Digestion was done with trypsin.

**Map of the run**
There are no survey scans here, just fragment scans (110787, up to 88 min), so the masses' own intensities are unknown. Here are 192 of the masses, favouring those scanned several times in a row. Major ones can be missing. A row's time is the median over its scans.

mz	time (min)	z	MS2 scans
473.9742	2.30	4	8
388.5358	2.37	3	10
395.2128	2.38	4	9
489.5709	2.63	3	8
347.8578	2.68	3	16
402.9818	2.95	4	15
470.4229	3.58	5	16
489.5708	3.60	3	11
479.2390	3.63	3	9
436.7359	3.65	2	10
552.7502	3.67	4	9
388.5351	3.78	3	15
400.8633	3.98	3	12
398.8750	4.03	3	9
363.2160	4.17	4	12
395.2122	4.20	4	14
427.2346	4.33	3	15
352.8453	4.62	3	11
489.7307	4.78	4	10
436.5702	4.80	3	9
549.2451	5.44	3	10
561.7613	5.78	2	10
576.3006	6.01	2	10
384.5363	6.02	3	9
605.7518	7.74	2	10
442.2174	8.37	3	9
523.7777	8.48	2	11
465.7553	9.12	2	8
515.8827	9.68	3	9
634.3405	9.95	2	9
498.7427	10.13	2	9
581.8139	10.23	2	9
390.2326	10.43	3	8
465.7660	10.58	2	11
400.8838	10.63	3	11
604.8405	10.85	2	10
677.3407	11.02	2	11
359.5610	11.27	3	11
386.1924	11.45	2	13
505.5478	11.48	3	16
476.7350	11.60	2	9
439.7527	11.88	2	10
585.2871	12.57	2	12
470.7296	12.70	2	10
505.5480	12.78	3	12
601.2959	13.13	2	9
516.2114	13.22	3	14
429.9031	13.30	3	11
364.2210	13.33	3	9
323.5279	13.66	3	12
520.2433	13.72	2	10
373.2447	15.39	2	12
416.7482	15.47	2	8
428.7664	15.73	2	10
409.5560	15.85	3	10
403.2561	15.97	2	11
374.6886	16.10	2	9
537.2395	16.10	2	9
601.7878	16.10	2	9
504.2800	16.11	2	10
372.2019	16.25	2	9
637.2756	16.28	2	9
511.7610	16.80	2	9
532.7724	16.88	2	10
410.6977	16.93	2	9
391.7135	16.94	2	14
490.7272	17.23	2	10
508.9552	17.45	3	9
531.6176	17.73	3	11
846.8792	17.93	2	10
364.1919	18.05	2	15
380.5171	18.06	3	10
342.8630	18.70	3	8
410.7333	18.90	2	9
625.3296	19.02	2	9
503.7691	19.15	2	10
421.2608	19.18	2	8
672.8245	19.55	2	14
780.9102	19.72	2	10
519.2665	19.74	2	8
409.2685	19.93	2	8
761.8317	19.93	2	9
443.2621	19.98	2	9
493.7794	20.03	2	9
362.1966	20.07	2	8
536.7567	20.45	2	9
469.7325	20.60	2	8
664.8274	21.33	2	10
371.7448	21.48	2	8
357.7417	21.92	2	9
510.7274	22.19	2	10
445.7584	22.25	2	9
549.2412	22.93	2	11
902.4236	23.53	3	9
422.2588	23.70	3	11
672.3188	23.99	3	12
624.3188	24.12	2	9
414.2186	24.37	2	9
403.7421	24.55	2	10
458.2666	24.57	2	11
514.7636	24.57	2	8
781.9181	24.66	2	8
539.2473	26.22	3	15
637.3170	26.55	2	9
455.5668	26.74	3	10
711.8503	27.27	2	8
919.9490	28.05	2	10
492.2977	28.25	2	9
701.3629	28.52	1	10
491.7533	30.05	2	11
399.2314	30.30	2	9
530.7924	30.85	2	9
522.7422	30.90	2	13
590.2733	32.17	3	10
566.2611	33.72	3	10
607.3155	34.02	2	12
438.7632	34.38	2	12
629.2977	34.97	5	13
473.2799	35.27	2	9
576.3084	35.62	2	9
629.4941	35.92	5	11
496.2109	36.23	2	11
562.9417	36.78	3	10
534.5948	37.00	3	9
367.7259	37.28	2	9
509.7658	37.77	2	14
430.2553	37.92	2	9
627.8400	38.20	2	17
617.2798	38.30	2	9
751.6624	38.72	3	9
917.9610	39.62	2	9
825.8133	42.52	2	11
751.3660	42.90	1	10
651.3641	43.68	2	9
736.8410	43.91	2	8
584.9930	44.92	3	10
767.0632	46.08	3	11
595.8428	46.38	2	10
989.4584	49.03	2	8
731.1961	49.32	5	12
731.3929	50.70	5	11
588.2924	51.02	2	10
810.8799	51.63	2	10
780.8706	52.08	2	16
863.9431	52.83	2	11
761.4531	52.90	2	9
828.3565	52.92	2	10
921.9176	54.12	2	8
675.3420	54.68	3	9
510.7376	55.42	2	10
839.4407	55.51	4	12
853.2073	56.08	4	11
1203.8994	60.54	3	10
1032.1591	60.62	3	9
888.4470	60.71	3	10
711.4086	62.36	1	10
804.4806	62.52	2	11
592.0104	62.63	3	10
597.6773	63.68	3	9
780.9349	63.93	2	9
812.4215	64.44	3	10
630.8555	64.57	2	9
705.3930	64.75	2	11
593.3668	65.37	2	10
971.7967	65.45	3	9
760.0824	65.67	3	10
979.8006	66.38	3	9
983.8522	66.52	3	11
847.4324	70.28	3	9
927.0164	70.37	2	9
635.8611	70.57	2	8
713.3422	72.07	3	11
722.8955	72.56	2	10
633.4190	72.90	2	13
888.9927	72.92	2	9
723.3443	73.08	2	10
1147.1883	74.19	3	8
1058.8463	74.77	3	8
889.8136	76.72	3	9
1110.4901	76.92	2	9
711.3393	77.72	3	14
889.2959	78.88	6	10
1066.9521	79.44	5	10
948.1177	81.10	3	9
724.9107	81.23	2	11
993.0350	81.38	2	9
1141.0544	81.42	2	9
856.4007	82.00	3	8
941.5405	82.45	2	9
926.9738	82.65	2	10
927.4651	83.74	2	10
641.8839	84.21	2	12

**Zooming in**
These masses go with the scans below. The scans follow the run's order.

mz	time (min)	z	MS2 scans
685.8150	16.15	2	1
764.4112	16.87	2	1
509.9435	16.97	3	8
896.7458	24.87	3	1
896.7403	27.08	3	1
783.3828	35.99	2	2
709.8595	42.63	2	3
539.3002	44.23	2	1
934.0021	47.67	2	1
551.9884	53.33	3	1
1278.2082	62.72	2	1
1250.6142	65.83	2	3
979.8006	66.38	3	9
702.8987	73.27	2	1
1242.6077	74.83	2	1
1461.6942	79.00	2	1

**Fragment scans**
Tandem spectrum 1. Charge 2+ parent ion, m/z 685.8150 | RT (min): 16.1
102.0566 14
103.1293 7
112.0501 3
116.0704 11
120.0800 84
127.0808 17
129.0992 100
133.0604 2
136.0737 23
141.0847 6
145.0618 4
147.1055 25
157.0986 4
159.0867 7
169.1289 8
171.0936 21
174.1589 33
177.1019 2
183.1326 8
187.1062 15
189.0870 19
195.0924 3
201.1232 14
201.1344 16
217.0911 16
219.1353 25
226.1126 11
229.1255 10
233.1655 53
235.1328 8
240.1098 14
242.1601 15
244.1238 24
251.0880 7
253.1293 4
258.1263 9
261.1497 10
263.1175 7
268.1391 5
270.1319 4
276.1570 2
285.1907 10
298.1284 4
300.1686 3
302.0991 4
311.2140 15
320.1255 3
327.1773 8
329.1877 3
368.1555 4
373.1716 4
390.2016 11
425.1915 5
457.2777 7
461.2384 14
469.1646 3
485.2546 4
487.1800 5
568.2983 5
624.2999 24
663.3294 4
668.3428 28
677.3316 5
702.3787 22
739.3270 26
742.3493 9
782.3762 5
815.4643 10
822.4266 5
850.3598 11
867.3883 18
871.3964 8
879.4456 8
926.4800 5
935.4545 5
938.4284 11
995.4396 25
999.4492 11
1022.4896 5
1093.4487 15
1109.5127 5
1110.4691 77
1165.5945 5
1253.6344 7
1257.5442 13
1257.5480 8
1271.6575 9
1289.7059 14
Proposed sequence: LFDGAQDYANEK - very high
Fragment annotation:
102.06: E immonium
120.08: F immonium
136.07: Y immonium
233.17: a2
276.16: y2
320.13: int FDG
373.17: y3-17
390.20: y3
425.19: y7-18^2
461.24: y4
624.30: y5
739.33: y6
850.36: y7-17
867.39: y7
938.43: y8
995.44: y9
1093.45: y10-17
1110.47: y10
1257.54: y11

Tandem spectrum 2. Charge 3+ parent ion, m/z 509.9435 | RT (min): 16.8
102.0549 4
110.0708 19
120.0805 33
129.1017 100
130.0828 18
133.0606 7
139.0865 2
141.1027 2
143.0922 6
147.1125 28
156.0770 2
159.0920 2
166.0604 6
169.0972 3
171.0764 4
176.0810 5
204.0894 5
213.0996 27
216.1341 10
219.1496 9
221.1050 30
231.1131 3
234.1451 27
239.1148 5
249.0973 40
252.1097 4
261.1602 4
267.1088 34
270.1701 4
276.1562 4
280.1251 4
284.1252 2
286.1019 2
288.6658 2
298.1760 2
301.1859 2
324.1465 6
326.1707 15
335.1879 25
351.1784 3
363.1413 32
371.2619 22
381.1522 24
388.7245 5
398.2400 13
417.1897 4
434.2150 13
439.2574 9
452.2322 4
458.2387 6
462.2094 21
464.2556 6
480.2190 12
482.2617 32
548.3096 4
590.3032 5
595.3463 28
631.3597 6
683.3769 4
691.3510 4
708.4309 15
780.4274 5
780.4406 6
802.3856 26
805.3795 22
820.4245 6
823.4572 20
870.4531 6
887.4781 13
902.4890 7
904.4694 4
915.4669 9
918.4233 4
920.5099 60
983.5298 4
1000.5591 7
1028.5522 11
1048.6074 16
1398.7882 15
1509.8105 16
Proposed sequence: EHNVKPDILFTSK - very high
Fragment annotation:
102.05: a1
110.07: H immonium
120.08: F immonium
129.10: y1-18
147.11: y1
159.09: y3-18^2
216.13: y2-18
234.15: y2
239.11: a2
249.10: b2-18
252.11: int HN
261.16: int LF
267.11: b2
298.18: y5^2
326.17: int PDI
351.18: int HNV
363.14: b3-18
381.15: b3
439.26: int PDIL
458.24: b8-18^2
462.21: b4-18
464.26: y4-18
480.22: b4
482.26: y4
590.30: b5-18
595.35: y5
631.36: y11^2
708.43: y6
802.39: b7-18
823.46: y7
915.47: b8-18
920.51: y8
1028.55: b9-18
1048.61: y9
1398.79: y12

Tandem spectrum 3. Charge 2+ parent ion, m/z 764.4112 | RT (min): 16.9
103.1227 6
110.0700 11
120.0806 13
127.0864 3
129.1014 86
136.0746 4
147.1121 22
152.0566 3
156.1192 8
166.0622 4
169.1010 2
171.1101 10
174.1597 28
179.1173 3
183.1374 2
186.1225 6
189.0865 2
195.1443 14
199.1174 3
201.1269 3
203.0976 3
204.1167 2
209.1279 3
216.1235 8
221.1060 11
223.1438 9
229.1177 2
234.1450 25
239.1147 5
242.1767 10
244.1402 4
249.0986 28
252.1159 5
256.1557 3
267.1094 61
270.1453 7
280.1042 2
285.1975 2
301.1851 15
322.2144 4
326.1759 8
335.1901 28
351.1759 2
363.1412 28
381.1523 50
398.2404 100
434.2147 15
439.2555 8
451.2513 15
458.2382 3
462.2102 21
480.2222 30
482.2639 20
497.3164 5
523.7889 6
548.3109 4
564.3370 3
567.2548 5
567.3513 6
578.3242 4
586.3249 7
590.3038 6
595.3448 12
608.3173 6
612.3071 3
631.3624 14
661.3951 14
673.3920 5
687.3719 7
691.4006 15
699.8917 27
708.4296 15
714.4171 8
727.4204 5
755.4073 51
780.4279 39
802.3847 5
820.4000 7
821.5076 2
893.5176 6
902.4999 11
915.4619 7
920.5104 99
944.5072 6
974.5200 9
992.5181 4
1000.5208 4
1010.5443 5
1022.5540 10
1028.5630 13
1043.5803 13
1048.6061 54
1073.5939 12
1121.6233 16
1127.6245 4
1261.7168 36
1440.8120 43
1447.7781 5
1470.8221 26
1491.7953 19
Same neutral mass as scan 2, in a different charge state and at about the same time. The peaks in common include scan 2's y1, y2, y4, y5, y6, y8, y9 and y11^2.
Proposed sequence: EHNVKPDILFTSK - very high
Fragment annotation:
110.07: H immonium
120.08: F immonium
129.10: y1-18
147.11: y1
189.09: int TS
229.12: int DI
234.15: y2
239.11: a2
249.10: b2-18
267.11: b2
335.19: y3
351.18: int HNV
363.14: b3-18
381.15: b3
439.26: int PDIL
458.24: b8-18^2
462.21: b4-18
480.22: b4
482.26: y4
523.79: b9^2
578.32: y5-17
586.32: int PDILF
590.30: b5-18
595.34: y5
608.32: b5
631.36: y11^2
687.37: int PDILFT
691.40: y6-17
699.89: y12^2
708.43: y6
755.41: prec-18^2
802.38: b7-18
820.40: b7
902.50: y8-18
915.46: b8-18
920.51: y8
1028.56: b9-18
1048.61: y9
1261.72: y11

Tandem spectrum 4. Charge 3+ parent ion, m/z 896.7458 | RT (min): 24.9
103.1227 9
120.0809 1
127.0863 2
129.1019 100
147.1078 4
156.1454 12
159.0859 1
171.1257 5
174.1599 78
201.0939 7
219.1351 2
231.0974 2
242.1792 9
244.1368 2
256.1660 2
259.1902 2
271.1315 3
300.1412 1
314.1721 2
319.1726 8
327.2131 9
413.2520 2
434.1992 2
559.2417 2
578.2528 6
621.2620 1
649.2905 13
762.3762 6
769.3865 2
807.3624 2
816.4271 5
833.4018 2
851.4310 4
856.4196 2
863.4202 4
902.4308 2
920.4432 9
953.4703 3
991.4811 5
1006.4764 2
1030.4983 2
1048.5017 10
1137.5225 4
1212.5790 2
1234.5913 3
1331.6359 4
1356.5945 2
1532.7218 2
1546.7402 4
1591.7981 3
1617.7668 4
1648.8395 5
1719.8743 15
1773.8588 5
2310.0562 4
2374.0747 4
Proposed sequence: AELTNM(+15.99)DEVHGGSPWGAGTIAGSDGSR - high
Fragment annotation:
314.17: b3
319.17: y3
434.20: y4
578.25: y6
649.29: y7
762.38: y8
863.42: y9
902.43: y10-18
920.44: y10
991.48: y11
1030.50: y12-18
1048.50: y12
1234.59: y13
1331.64: y14
1532.72: y17

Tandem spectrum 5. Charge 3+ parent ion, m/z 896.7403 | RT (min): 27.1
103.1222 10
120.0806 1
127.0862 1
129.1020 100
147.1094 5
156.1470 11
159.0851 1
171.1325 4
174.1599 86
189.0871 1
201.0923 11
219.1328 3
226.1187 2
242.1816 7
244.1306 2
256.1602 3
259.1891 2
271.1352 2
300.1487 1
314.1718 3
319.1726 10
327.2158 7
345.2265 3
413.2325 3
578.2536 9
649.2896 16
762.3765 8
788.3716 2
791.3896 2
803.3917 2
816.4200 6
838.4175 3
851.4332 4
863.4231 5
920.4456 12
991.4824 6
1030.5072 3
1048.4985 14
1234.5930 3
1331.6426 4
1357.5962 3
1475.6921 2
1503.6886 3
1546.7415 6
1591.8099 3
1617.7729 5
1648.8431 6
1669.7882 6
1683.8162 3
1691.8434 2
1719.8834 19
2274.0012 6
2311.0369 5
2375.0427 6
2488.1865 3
Same precursor as scan 4, but 2 min later. Recurring here: scan 4's y7, y8, y9, y10, y11, y12, y13 and y14.
Proposed sequence: AELTNM(+15.99)DEVHGGSPWGAGTIAGSDGSR - very high
Fragment annotation:
314.17: b3
319.17: y3
578.25: y6
649.29: y7
762.38: y8
863.42: y9
920.45: y10
991.48: y11
1030.51: y12-18
1048.50: y12
1234.59: y13
1331.64: y14
1475.69: y16
1669.79: y18
2274.00: y23
2311.04: y24-64
2375.04: y24

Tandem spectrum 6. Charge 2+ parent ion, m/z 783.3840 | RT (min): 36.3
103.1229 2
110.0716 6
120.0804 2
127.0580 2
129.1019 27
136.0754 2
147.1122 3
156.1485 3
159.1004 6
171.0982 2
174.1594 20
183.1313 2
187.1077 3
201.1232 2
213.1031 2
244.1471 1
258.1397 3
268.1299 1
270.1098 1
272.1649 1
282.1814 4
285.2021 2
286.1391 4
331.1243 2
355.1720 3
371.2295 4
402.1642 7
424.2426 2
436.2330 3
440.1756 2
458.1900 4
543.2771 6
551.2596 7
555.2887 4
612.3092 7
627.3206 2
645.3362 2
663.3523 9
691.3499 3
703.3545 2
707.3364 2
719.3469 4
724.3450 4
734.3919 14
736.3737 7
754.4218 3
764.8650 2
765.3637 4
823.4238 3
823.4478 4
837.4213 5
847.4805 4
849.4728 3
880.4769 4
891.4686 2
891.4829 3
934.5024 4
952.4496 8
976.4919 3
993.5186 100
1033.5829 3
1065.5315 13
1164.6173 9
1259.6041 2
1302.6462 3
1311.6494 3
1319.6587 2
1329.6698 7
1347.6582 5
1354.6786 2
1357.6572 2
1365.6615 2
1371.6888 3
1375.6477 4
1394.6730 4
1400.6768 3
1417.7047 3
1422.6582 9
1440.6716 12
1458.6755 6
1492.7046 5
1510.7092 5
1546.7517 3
Proposed sequence: TDNAVLDINSSNFR - high
Fragment annotation:
120.08: F immonium
331.12: b3
402.16: b4
436.23: y3
724.35: y6
837.42: y7
952.45: y8
1065.53: y9
1164.62: y10

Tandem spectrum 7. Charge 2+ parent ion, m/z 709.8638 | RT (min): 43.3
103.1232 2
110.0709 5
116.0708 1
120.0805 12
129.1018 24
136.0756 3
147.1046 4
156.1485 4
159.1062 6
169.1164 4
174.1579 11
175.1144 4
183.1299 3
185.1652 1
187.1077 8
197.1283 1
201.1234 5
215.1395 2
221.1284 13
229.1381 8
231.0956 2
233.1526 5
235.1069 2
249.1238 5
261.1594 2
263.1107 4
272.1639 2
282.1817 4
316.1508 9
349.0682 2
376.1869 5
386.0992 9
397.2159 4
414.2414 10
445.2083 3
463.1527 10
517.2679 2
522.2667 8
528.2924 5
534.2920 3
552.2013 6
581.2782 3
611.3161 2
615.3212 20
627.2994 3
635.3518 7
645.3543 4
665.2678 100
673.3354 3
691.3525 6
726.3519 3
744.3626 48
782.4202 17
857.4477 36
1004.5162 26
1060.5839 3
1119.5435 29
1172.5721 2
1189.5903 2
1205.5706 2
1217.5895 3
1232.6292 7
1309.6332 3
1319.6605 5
Proposed sequence: VSLDFIESNPAAR - high
Fragment annotation:
120.08: F immonium
187.11: b2
282.18: b3-18
316.15: int SLD
376.19: int LDF
414.24: y4
528.29: y5
615.32: y6
726.35: y7-18
744.36: y7
857.45: y8
1004.52: y9
1119.54: y10
1232.63: y11
1319.66: y12

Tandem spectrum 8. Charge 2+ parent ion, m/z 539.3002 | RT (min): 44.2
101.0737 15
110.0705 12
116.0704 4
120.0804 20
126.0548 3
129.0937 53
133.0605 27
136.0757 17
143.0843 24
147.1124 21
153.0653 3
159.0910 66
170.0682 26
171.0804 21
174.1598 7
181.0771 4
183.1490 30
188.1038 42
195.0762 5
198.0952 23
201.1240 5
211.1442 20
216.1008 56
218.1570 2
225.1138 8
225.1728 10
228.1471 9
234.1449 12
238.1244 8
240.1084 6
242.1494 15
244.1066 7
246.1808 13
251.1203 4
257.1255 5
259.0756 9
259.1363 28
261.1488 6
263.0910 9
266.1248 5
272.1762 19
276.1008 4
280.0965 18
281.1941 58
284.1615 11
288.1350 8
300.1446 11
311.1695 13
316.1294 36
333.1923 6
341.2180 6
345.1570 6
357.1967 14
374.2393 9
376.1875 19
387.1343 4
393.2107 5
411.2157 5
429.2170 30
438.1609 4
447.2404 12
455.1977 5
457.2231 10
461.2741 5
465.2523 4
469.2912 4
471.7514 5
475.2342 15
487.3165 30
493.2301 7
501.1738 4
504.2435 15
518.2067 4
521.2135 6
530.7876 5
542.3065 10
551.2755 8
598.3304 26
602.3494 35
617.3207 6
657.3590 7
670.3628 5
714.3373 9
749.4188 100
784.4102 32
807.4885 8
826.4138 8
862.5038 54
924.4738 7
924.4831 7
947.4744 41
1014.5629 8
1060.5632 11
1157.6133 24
Proposed sequence: NTLFDIQVK - very high
Fragment annotation:
120.08: F immonium
147.11: y1
188.10: a2
246.18: y2
311.17: b3-18
341.22: int IQV
374.24: y3
376.19: int LFD
504.24: int FDIQ
530.79: prec-17^2
602.35: y5
749.42: y6
862.50: y7

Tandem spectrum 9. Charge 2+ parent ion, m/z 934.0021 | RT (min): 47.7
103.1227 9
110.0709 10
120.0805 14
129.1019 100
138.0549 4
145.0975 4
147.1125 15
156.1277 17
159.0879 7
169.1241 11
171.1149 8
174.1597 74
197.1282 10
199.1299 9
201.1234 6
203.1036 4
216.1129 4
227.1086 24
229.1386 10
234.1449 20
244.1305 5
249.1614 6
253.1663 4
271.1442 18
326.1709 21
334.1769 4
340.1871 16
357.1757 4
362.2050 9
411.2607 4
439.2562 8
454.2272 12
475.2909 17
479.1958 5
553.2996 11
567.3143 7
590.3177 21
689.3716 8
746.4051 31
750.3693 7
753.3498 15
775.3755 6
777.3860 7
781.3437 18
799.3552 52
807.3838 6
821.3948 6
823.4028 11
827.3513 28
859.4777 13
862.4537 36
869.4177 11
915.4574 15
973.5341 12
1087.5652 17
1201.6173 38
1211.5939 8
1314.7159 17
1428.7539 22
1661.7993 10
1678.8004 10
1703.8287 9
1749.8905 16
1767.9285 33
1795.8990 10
Proposed sequence: VPELNLNNNLGVDLQSK - very high
Fragment annotation:
129.10: y1-18
147.11: y1
197.13: b2
234.14: y2
326.17: b3
340.19: int PEL
357.18: int ELN
362.21: y3
411.26: a4
439.26: b4
454.23: int PELN
475.29: y4
553.30: b5
567.31: int PELNL
590.32: y5
689.37: y6
746.41: y7
859.48: y8
973.53: y9
1087.57: y10
1201.62: y11
1314.72: y12
1428.75: y13
1749.89: y16-18
1767.93: y16

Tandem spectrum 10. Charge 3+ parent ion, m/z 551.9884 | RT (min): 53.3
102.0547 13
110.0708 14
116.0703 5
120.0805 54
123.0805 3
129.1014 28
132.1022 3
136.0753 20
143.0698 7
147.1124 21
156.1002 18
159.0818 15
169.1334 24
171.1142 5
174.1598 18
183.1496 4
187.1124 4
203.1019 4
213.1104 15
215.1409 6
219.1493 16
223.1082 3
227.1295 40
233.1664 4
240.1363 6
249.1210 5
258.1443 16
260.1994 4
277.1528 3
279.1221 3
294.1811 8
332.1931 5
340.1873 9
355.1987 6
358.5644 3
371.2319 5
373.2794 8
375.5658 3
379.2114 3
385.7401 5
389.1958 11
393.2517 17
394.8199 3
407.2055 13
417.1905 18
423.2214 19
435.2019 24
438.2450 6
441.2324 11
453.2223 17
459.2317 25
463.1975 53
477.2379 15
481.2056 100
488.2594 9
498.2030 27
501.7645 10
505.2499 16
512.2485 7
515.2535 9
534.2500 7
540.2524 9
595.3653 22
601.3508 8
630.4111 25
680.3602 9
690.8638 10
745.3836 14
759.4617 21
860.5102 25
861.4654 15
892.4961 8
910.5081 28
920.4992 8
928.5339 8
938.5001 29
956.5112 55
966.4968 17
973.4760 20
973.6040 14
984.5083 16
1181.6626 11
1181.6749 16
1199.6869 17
Proposed sequence: TGVPVPELTEGTVLIK selected as M+1 - very high
Fragment annotation:
102.05: E immonium
129.10: y1-18
147.11: y1
240.14: b3-18
258.14: b3
260.20: y2
355.20: b4
371.23: y7-18^2
373.28: y3
630.41: y6
680.36: b7
759.46: y7
860.51: y8
973.60: y9
1181.67: y11-18
1199.69: y11

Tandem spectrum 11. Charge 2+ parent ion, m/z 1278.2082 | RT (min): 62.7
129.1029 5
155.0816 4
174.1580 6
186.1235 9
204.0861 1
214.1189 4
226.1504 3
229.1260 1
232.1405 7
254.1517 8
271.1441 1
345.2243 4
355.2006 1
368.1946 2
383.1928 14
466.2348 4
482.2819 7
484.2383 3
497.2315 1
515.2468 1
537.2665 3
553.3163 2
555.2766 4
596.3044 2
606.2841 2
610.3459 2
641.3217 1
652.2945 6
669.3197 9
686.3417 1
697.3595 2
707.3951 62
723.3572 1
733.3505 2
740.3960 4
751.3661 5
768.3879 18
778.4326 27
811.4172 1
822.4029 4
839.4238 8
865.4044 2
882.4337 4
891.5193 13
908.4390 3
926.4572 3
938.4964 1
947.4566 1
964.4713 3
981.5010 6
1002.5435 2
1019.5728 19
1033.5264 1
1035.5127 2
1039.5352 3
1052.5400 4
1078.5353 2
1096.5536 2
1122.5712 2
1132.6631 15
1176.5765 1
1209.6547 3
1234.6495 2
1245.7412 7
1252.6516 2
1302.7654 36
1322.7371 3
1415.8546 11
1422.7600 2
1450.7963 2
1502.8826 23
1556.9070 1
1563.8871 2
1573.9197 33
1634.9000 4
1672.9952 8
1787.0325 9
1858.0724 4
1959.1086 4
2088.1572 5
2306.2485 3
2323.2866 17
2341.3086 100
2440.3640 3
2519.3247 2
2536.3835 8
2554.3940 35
Proposed sequence: NVPGVETANVASLGLLQLAPGAHLGR selected as M+1 - very high
Fragment annotation:
155.08: int PG
186.12: a2
214.12: b2
232.14: y2
254.15: int VPG
345.22: y3
368.19: b4
383.19: int PGVE
482.28: y4
484.24: int PGVET
553.32: y5
555.28: int PGVETA
596.30: b6
610.35: y6
697.36: b7
707.40: y7
740.40: a8
751.37: b8-17
768.39: b8
778.43: y8
865.40: b9-17
882.43: b9
891.52: y9
964.47: b10-17
981.50: b10
1002.54: y10-17
1019.57: y10
1035.51: b11-17
1052.54: b11
1132.66: y11
1234.65: b13-18
1245.74: y12
1252.65: b13
1302.77: y13
1415.85: y14
1422.76: b15
1502.88: y15
1556.91: y16-17
1573.92: y16
1673.00: y17
1787.03: y18
1858.07: y19
1959.11: y20
2088.16: y21
2306.25: b24-17
2323.29: b24
2341.31: y24
2440.36: y25

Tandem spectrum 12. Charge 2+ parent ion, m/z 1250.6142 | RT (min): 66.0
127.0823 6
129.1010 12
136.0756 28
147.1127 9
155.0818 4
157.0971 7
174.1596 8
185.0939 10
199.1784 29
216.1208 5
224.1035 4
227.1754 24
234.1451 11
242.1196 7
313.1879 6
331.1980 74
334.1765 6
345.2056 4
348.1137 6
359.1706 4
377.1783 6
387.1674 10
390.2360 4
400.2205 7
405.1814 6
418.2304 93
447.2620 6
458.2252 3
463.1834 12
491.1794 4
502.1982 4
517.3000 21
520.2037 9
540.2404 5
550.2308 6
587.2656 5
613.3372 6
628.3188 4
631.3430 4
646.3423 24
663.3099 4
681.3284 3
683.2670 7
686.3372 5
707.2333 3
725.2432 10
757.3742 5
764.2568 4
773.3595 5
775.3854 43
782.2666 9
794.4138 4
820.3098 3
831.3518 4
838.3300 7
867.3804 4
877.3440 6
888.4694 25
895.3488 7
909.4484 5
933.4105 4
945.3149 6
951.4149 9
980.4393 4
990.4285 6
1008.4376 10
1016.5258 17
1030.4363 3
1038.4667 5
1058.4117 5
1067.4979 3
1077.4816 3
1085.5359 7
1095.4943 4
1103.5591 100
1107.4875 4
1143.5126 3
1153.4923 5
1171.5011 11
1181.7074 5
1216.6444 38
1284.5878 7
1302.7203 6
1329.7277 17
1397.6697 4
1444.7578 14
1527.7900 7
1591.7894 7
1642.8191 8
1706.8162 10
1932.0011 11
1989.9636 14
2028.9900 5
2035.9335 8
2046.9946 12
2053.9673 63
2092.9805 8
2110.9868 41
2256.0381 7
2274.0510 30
Proposed sequence: LLYGPSYDM(+15.99)DLISQIEEVSPSK - very high
Fragment annotation:
129.10: y1-18
136.08: Y immonium
147.11: y1
155.08: int GP
157.10: int PS-28
185.09: int PS
199.18: a2
227.18: b2
234.15: y2
313.19: y3-18
331.20: y3
334.18: int LYG
390.24: b3
400.22: y4-18
418.23: y4
447.26: b4
458.23: int SQIE
463.18: int PSYD
491.18: int DM(+15.99)DL
517.30: y5
613.34: b6-18
631.34: b6
646.34: y6
725.24: int PSYDM(+15.99)D
757.37: y7-18
775.39: y7
794.41: b7
888.47: y8
1016.53: y9
1038.47: b9-18
1103.56: y10
1143.51: a10
1153.49: b10-18
1171.50: b10
1216.64: y11
1284.59: b11
1329.73: y12
1397.67: b12
1444.76: y13
1527.79: y14-64
1591.79: y14
1642.82: y15-64
1706.82: y15
1989.96: y18-64
2046.99: y19-64
2053.97: y18
2092.98: y19-18
2110.99: y19
2256.04: y20-18
2274.05: y20

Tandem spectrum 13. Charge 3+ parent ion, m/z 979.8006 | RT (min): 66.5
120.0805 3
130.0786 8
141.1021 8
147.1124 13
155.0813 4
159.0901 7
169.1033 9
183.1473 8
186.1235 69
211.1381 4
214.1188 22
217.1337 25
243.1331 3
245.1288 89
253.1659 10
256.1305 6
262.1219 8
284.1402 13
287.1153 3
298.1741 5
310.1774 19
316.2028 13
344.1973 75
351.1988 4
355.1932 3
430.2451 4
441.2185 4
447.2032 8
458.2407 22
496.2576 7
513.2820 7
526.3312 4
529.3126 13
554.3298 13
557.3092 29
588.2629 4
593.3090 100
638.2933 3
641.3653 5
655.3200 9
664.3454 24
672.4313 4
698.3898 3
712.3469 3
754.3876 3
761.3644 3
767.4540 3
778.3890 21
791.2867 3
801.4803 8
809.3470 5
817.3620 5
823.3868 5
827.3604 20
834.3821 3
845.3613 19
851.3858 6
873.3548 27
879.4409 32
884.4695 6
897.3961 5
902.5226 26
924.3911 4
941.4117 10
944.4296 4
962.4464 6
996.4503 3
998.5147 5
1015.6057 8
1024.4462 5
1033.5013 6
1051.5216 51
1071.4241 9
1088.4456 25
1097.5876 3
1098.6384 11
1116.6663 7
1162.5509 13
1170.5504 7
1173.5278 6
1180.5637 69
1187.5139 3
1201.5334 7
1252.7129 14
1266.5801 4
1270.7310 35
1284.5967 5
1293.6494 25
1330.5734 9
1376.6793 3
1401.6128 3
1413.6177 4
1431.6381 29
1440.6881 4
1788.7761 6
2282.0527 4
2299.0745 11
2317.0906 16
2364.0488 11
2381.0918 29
Proposed sequence: NVPFVPISGWNGDNM(+15.99)IEATTNAPWYK - very high
Fragment annotation:
120.08: F immonium
147.11: y1
159.09: W immonium
186.12: a2
214.12: b2
217.13: int PF-28
243.13: int IE
245.13: int PF
284.14: int PW
298.17: int PIS
310.18: y2
344.20: int VPF
430.25: a4
441.22: b4-17
447.20: int PWY
458.24: b4
496.26: y3
529.31: a5
557.31: b5
593.31: y4
641.37: int PFVPIS
655.32: int PISGWN
664.35: y5
761.36: y6-17
767.45: b7
778.39: y6
879.44: y7
1051.52: y9
1097.59: b10
1162.55: y10-18
1180.56: y10
1293.65: y11
1376.68: y12-64
1440.69: y12
2317.09: y21-64
2364.05: y21-17
2381.09: y21

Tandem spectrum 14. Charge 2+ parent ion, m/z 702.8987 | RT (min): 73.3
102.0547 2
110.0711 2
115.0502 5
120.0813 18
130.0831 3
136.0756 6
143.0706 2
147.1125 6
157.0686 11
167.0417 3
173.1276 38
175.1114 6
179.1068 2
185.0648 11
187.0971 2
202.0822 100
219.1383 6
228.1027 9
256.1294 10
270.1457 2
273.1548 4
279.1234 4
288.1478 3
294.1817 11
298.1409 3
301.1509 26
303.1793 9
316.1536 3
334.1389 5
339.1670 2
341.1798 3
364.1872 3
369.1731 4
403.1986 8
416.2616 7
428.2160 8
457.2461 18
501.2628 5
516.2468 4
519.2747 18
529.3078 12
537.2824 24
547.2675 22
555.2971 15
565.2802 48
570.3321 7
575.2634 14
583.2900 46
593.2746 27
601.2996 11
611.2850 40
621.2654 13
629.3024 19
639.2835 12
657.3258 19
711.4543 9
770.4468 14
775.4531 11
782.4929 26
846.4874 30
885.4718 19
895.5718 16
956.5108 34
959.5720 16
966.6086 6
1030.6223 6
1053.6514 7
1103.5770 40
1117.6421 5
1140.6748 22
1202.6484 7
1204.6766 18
Proposed sequence: SISSALAM(+15.99)VLLGAR - high
Fragment annotation:
173.13: a2
270.15: b3-18
303.18: y3
416.26: y4
428.22: b5-18
711.45: y7-64
775.45: y7
782.49: y8-64
846.49: y8
895.57: y9-64
959.57: y9
966.61: y10-64
1030.62: y10
1053.65: y11-64
1117.64: y11
1140.67: y12-64
1204.68: y12

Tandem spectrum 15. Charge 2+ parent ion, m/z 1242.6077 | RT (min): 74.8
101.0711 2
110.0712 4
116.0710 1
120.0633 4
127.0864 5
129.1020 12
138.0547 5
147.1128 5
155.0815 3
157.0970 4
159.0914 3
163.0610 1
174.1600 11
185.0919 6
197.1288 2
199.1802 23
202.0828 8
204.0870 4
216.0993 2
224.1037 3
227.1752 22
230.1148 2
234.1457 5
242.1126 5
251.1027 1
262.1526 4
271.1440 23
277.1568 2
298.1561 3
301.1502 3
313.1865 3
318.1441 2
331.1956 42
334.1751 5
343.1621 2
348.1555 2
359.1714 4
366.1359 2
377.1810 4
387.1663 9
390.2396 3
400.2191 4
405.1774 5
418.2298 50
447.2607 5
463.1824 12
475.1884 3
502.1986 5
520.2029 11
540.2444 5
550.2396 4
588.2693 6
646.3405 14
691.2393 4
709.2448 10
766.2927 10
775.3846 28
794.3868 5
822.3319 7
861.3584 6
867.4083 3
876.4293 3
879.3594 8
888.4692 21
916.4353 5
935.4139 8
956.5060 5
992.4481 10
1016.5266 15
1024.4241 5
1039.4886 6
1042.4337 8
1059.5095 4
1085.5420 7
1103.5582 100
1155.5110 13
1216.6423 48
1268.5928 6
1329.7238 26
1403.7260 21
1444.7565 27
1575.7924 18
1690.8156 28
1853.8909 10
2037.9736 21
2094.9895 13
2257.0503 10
Compared with scan 12, the neutral mass is about 16.01 Da lighter. Recurring here: scan 12's y6, y7, y8, y9, y10, y11, y12 and y13. Moved by the same mass: that scan's b10 to 1155.51, b11 to 1268.59, y14 to 1575.79, y15 to 1690.82, y18 to 2037.97.
Proposed sequence: LLYGPSYDMDLISQIEEVSPSK - high
Fragment annotation:
101.07: Q immonium
127.09: int GP-28
129.10: y1-18
147.11: y1
155.08: int GP
157.10: int PS-28
185.09: int PS
199.18: a2
216.10: int SQ
224.10: int GPS-18
227.18: b2
234.15: y2
242.11: int GPS
251.10: int SY
277.16: int LY
313.19: y3-18
318.14: int YGP
331.20: y3
334.18: int LYG
348.16: int PSY
390.24: b3
400.22: y4-18
405.18: int YGPS
418.23: y4
447.26: b4
463.18: int PSYD
475.19: int DMDL
646.34: y6
775.38: y7
888.47: y8
1016.53: y9
1039.49: y19-17^2
1085.54: y10-18
1103.56: y10
1155.51: b10
1216.64: y11
1268.59: b11
1329.72: y12
1444.76: y13
1575.79: y14
1690.82: y15
1853.89: y16
2037.97: y18
2094.99: y19

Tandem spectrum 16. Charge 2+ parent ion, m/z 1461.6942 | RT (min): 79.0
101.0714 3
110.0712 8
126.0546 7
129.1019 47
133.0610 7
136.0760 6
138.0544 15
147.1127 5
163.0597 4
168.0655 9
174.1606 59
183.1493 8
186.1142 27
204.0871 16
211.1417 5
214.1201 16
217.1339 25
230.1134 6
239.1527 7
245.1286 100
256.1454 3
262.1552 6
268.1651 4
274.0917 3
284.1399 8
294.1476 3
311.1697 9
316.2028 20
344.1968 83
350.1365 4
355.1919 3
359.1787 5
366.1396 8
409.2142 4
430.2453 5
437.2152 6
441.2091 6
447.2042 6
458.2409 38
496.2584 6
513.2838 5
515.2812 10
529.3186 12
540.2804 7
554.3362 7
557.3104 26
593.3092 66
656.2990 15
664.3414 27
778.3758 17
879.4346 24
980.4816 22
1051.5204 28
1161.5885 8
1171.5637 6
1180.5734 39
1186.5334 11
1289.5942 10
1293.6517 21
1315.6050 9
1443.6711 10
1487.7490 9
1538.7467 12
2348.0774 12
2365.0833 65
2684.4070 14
Proposed sequence: NVPFVPISGWNGDNMIEATTNAPWYK selected as M+1 - high
Fragment annotation:
129.10: y1-18
136.08: Y immonium
147.11: y1
214.12: b2
217.13: int PF-28
245.13: int PF
256.15: int PW-28
284.14: int PW
294.15: b3-17
311.17: b3
344.20: int VPF
430.25: a4
441.21: b4-17
447.20: int PWY
458.24: b4
496.26: y3
540.28: b5-17
554.34: int PFVPI
557.31: b5
593.31: y4
664.34: y5
778.38: y6
879.43: y7
980.48: y8
1051.52: y9
1180.57: y10
1293.65: y11
1538.75: y13
2348.08: y21-17
2365.08: y21

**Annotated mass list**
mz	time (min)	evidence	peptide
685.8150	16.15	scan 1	LFDGAQDYANEK
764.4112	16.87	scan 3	EHNVKPDILFTSK
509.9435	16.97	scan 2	EHNVKPDILFTSK
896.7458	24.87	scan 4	AELTNM(+15.99)DEVHGGSPWGAGTIAGSDGSR
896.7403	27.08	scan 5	AELTNM(+15.99)DEVHGGSPWGAGTIAGSDGSR
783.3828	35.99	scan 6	TDNAVLDINSSNFR
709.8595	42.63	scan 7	VSLDFIESNPAAR
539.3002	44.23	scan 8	NTLFDIQVK
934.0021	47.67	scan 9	VPELNLNNNLGVDLQSK
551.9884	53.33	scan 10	TGVPVPELTEGTVLIK selected as M+1
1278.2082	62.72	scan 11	NVPGVETANVASLGLLQLAPGAHLGR selected as M+1
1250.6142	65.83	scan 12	LLYGPSYDM(+15.99)DLISQIEEVSPSK
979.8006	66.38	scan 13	NVPFVPISGWNGDNM(+15.99)IEATTNAPWYK
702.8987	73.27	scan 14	SISSALAM(+15.99)VLLGAR
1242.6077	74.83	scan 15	LLYGPSYDMDLISQIEEVSPSK
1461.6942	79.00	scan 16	NVPFVPISGWNGDNMIEATTNAPWYK selected as M+1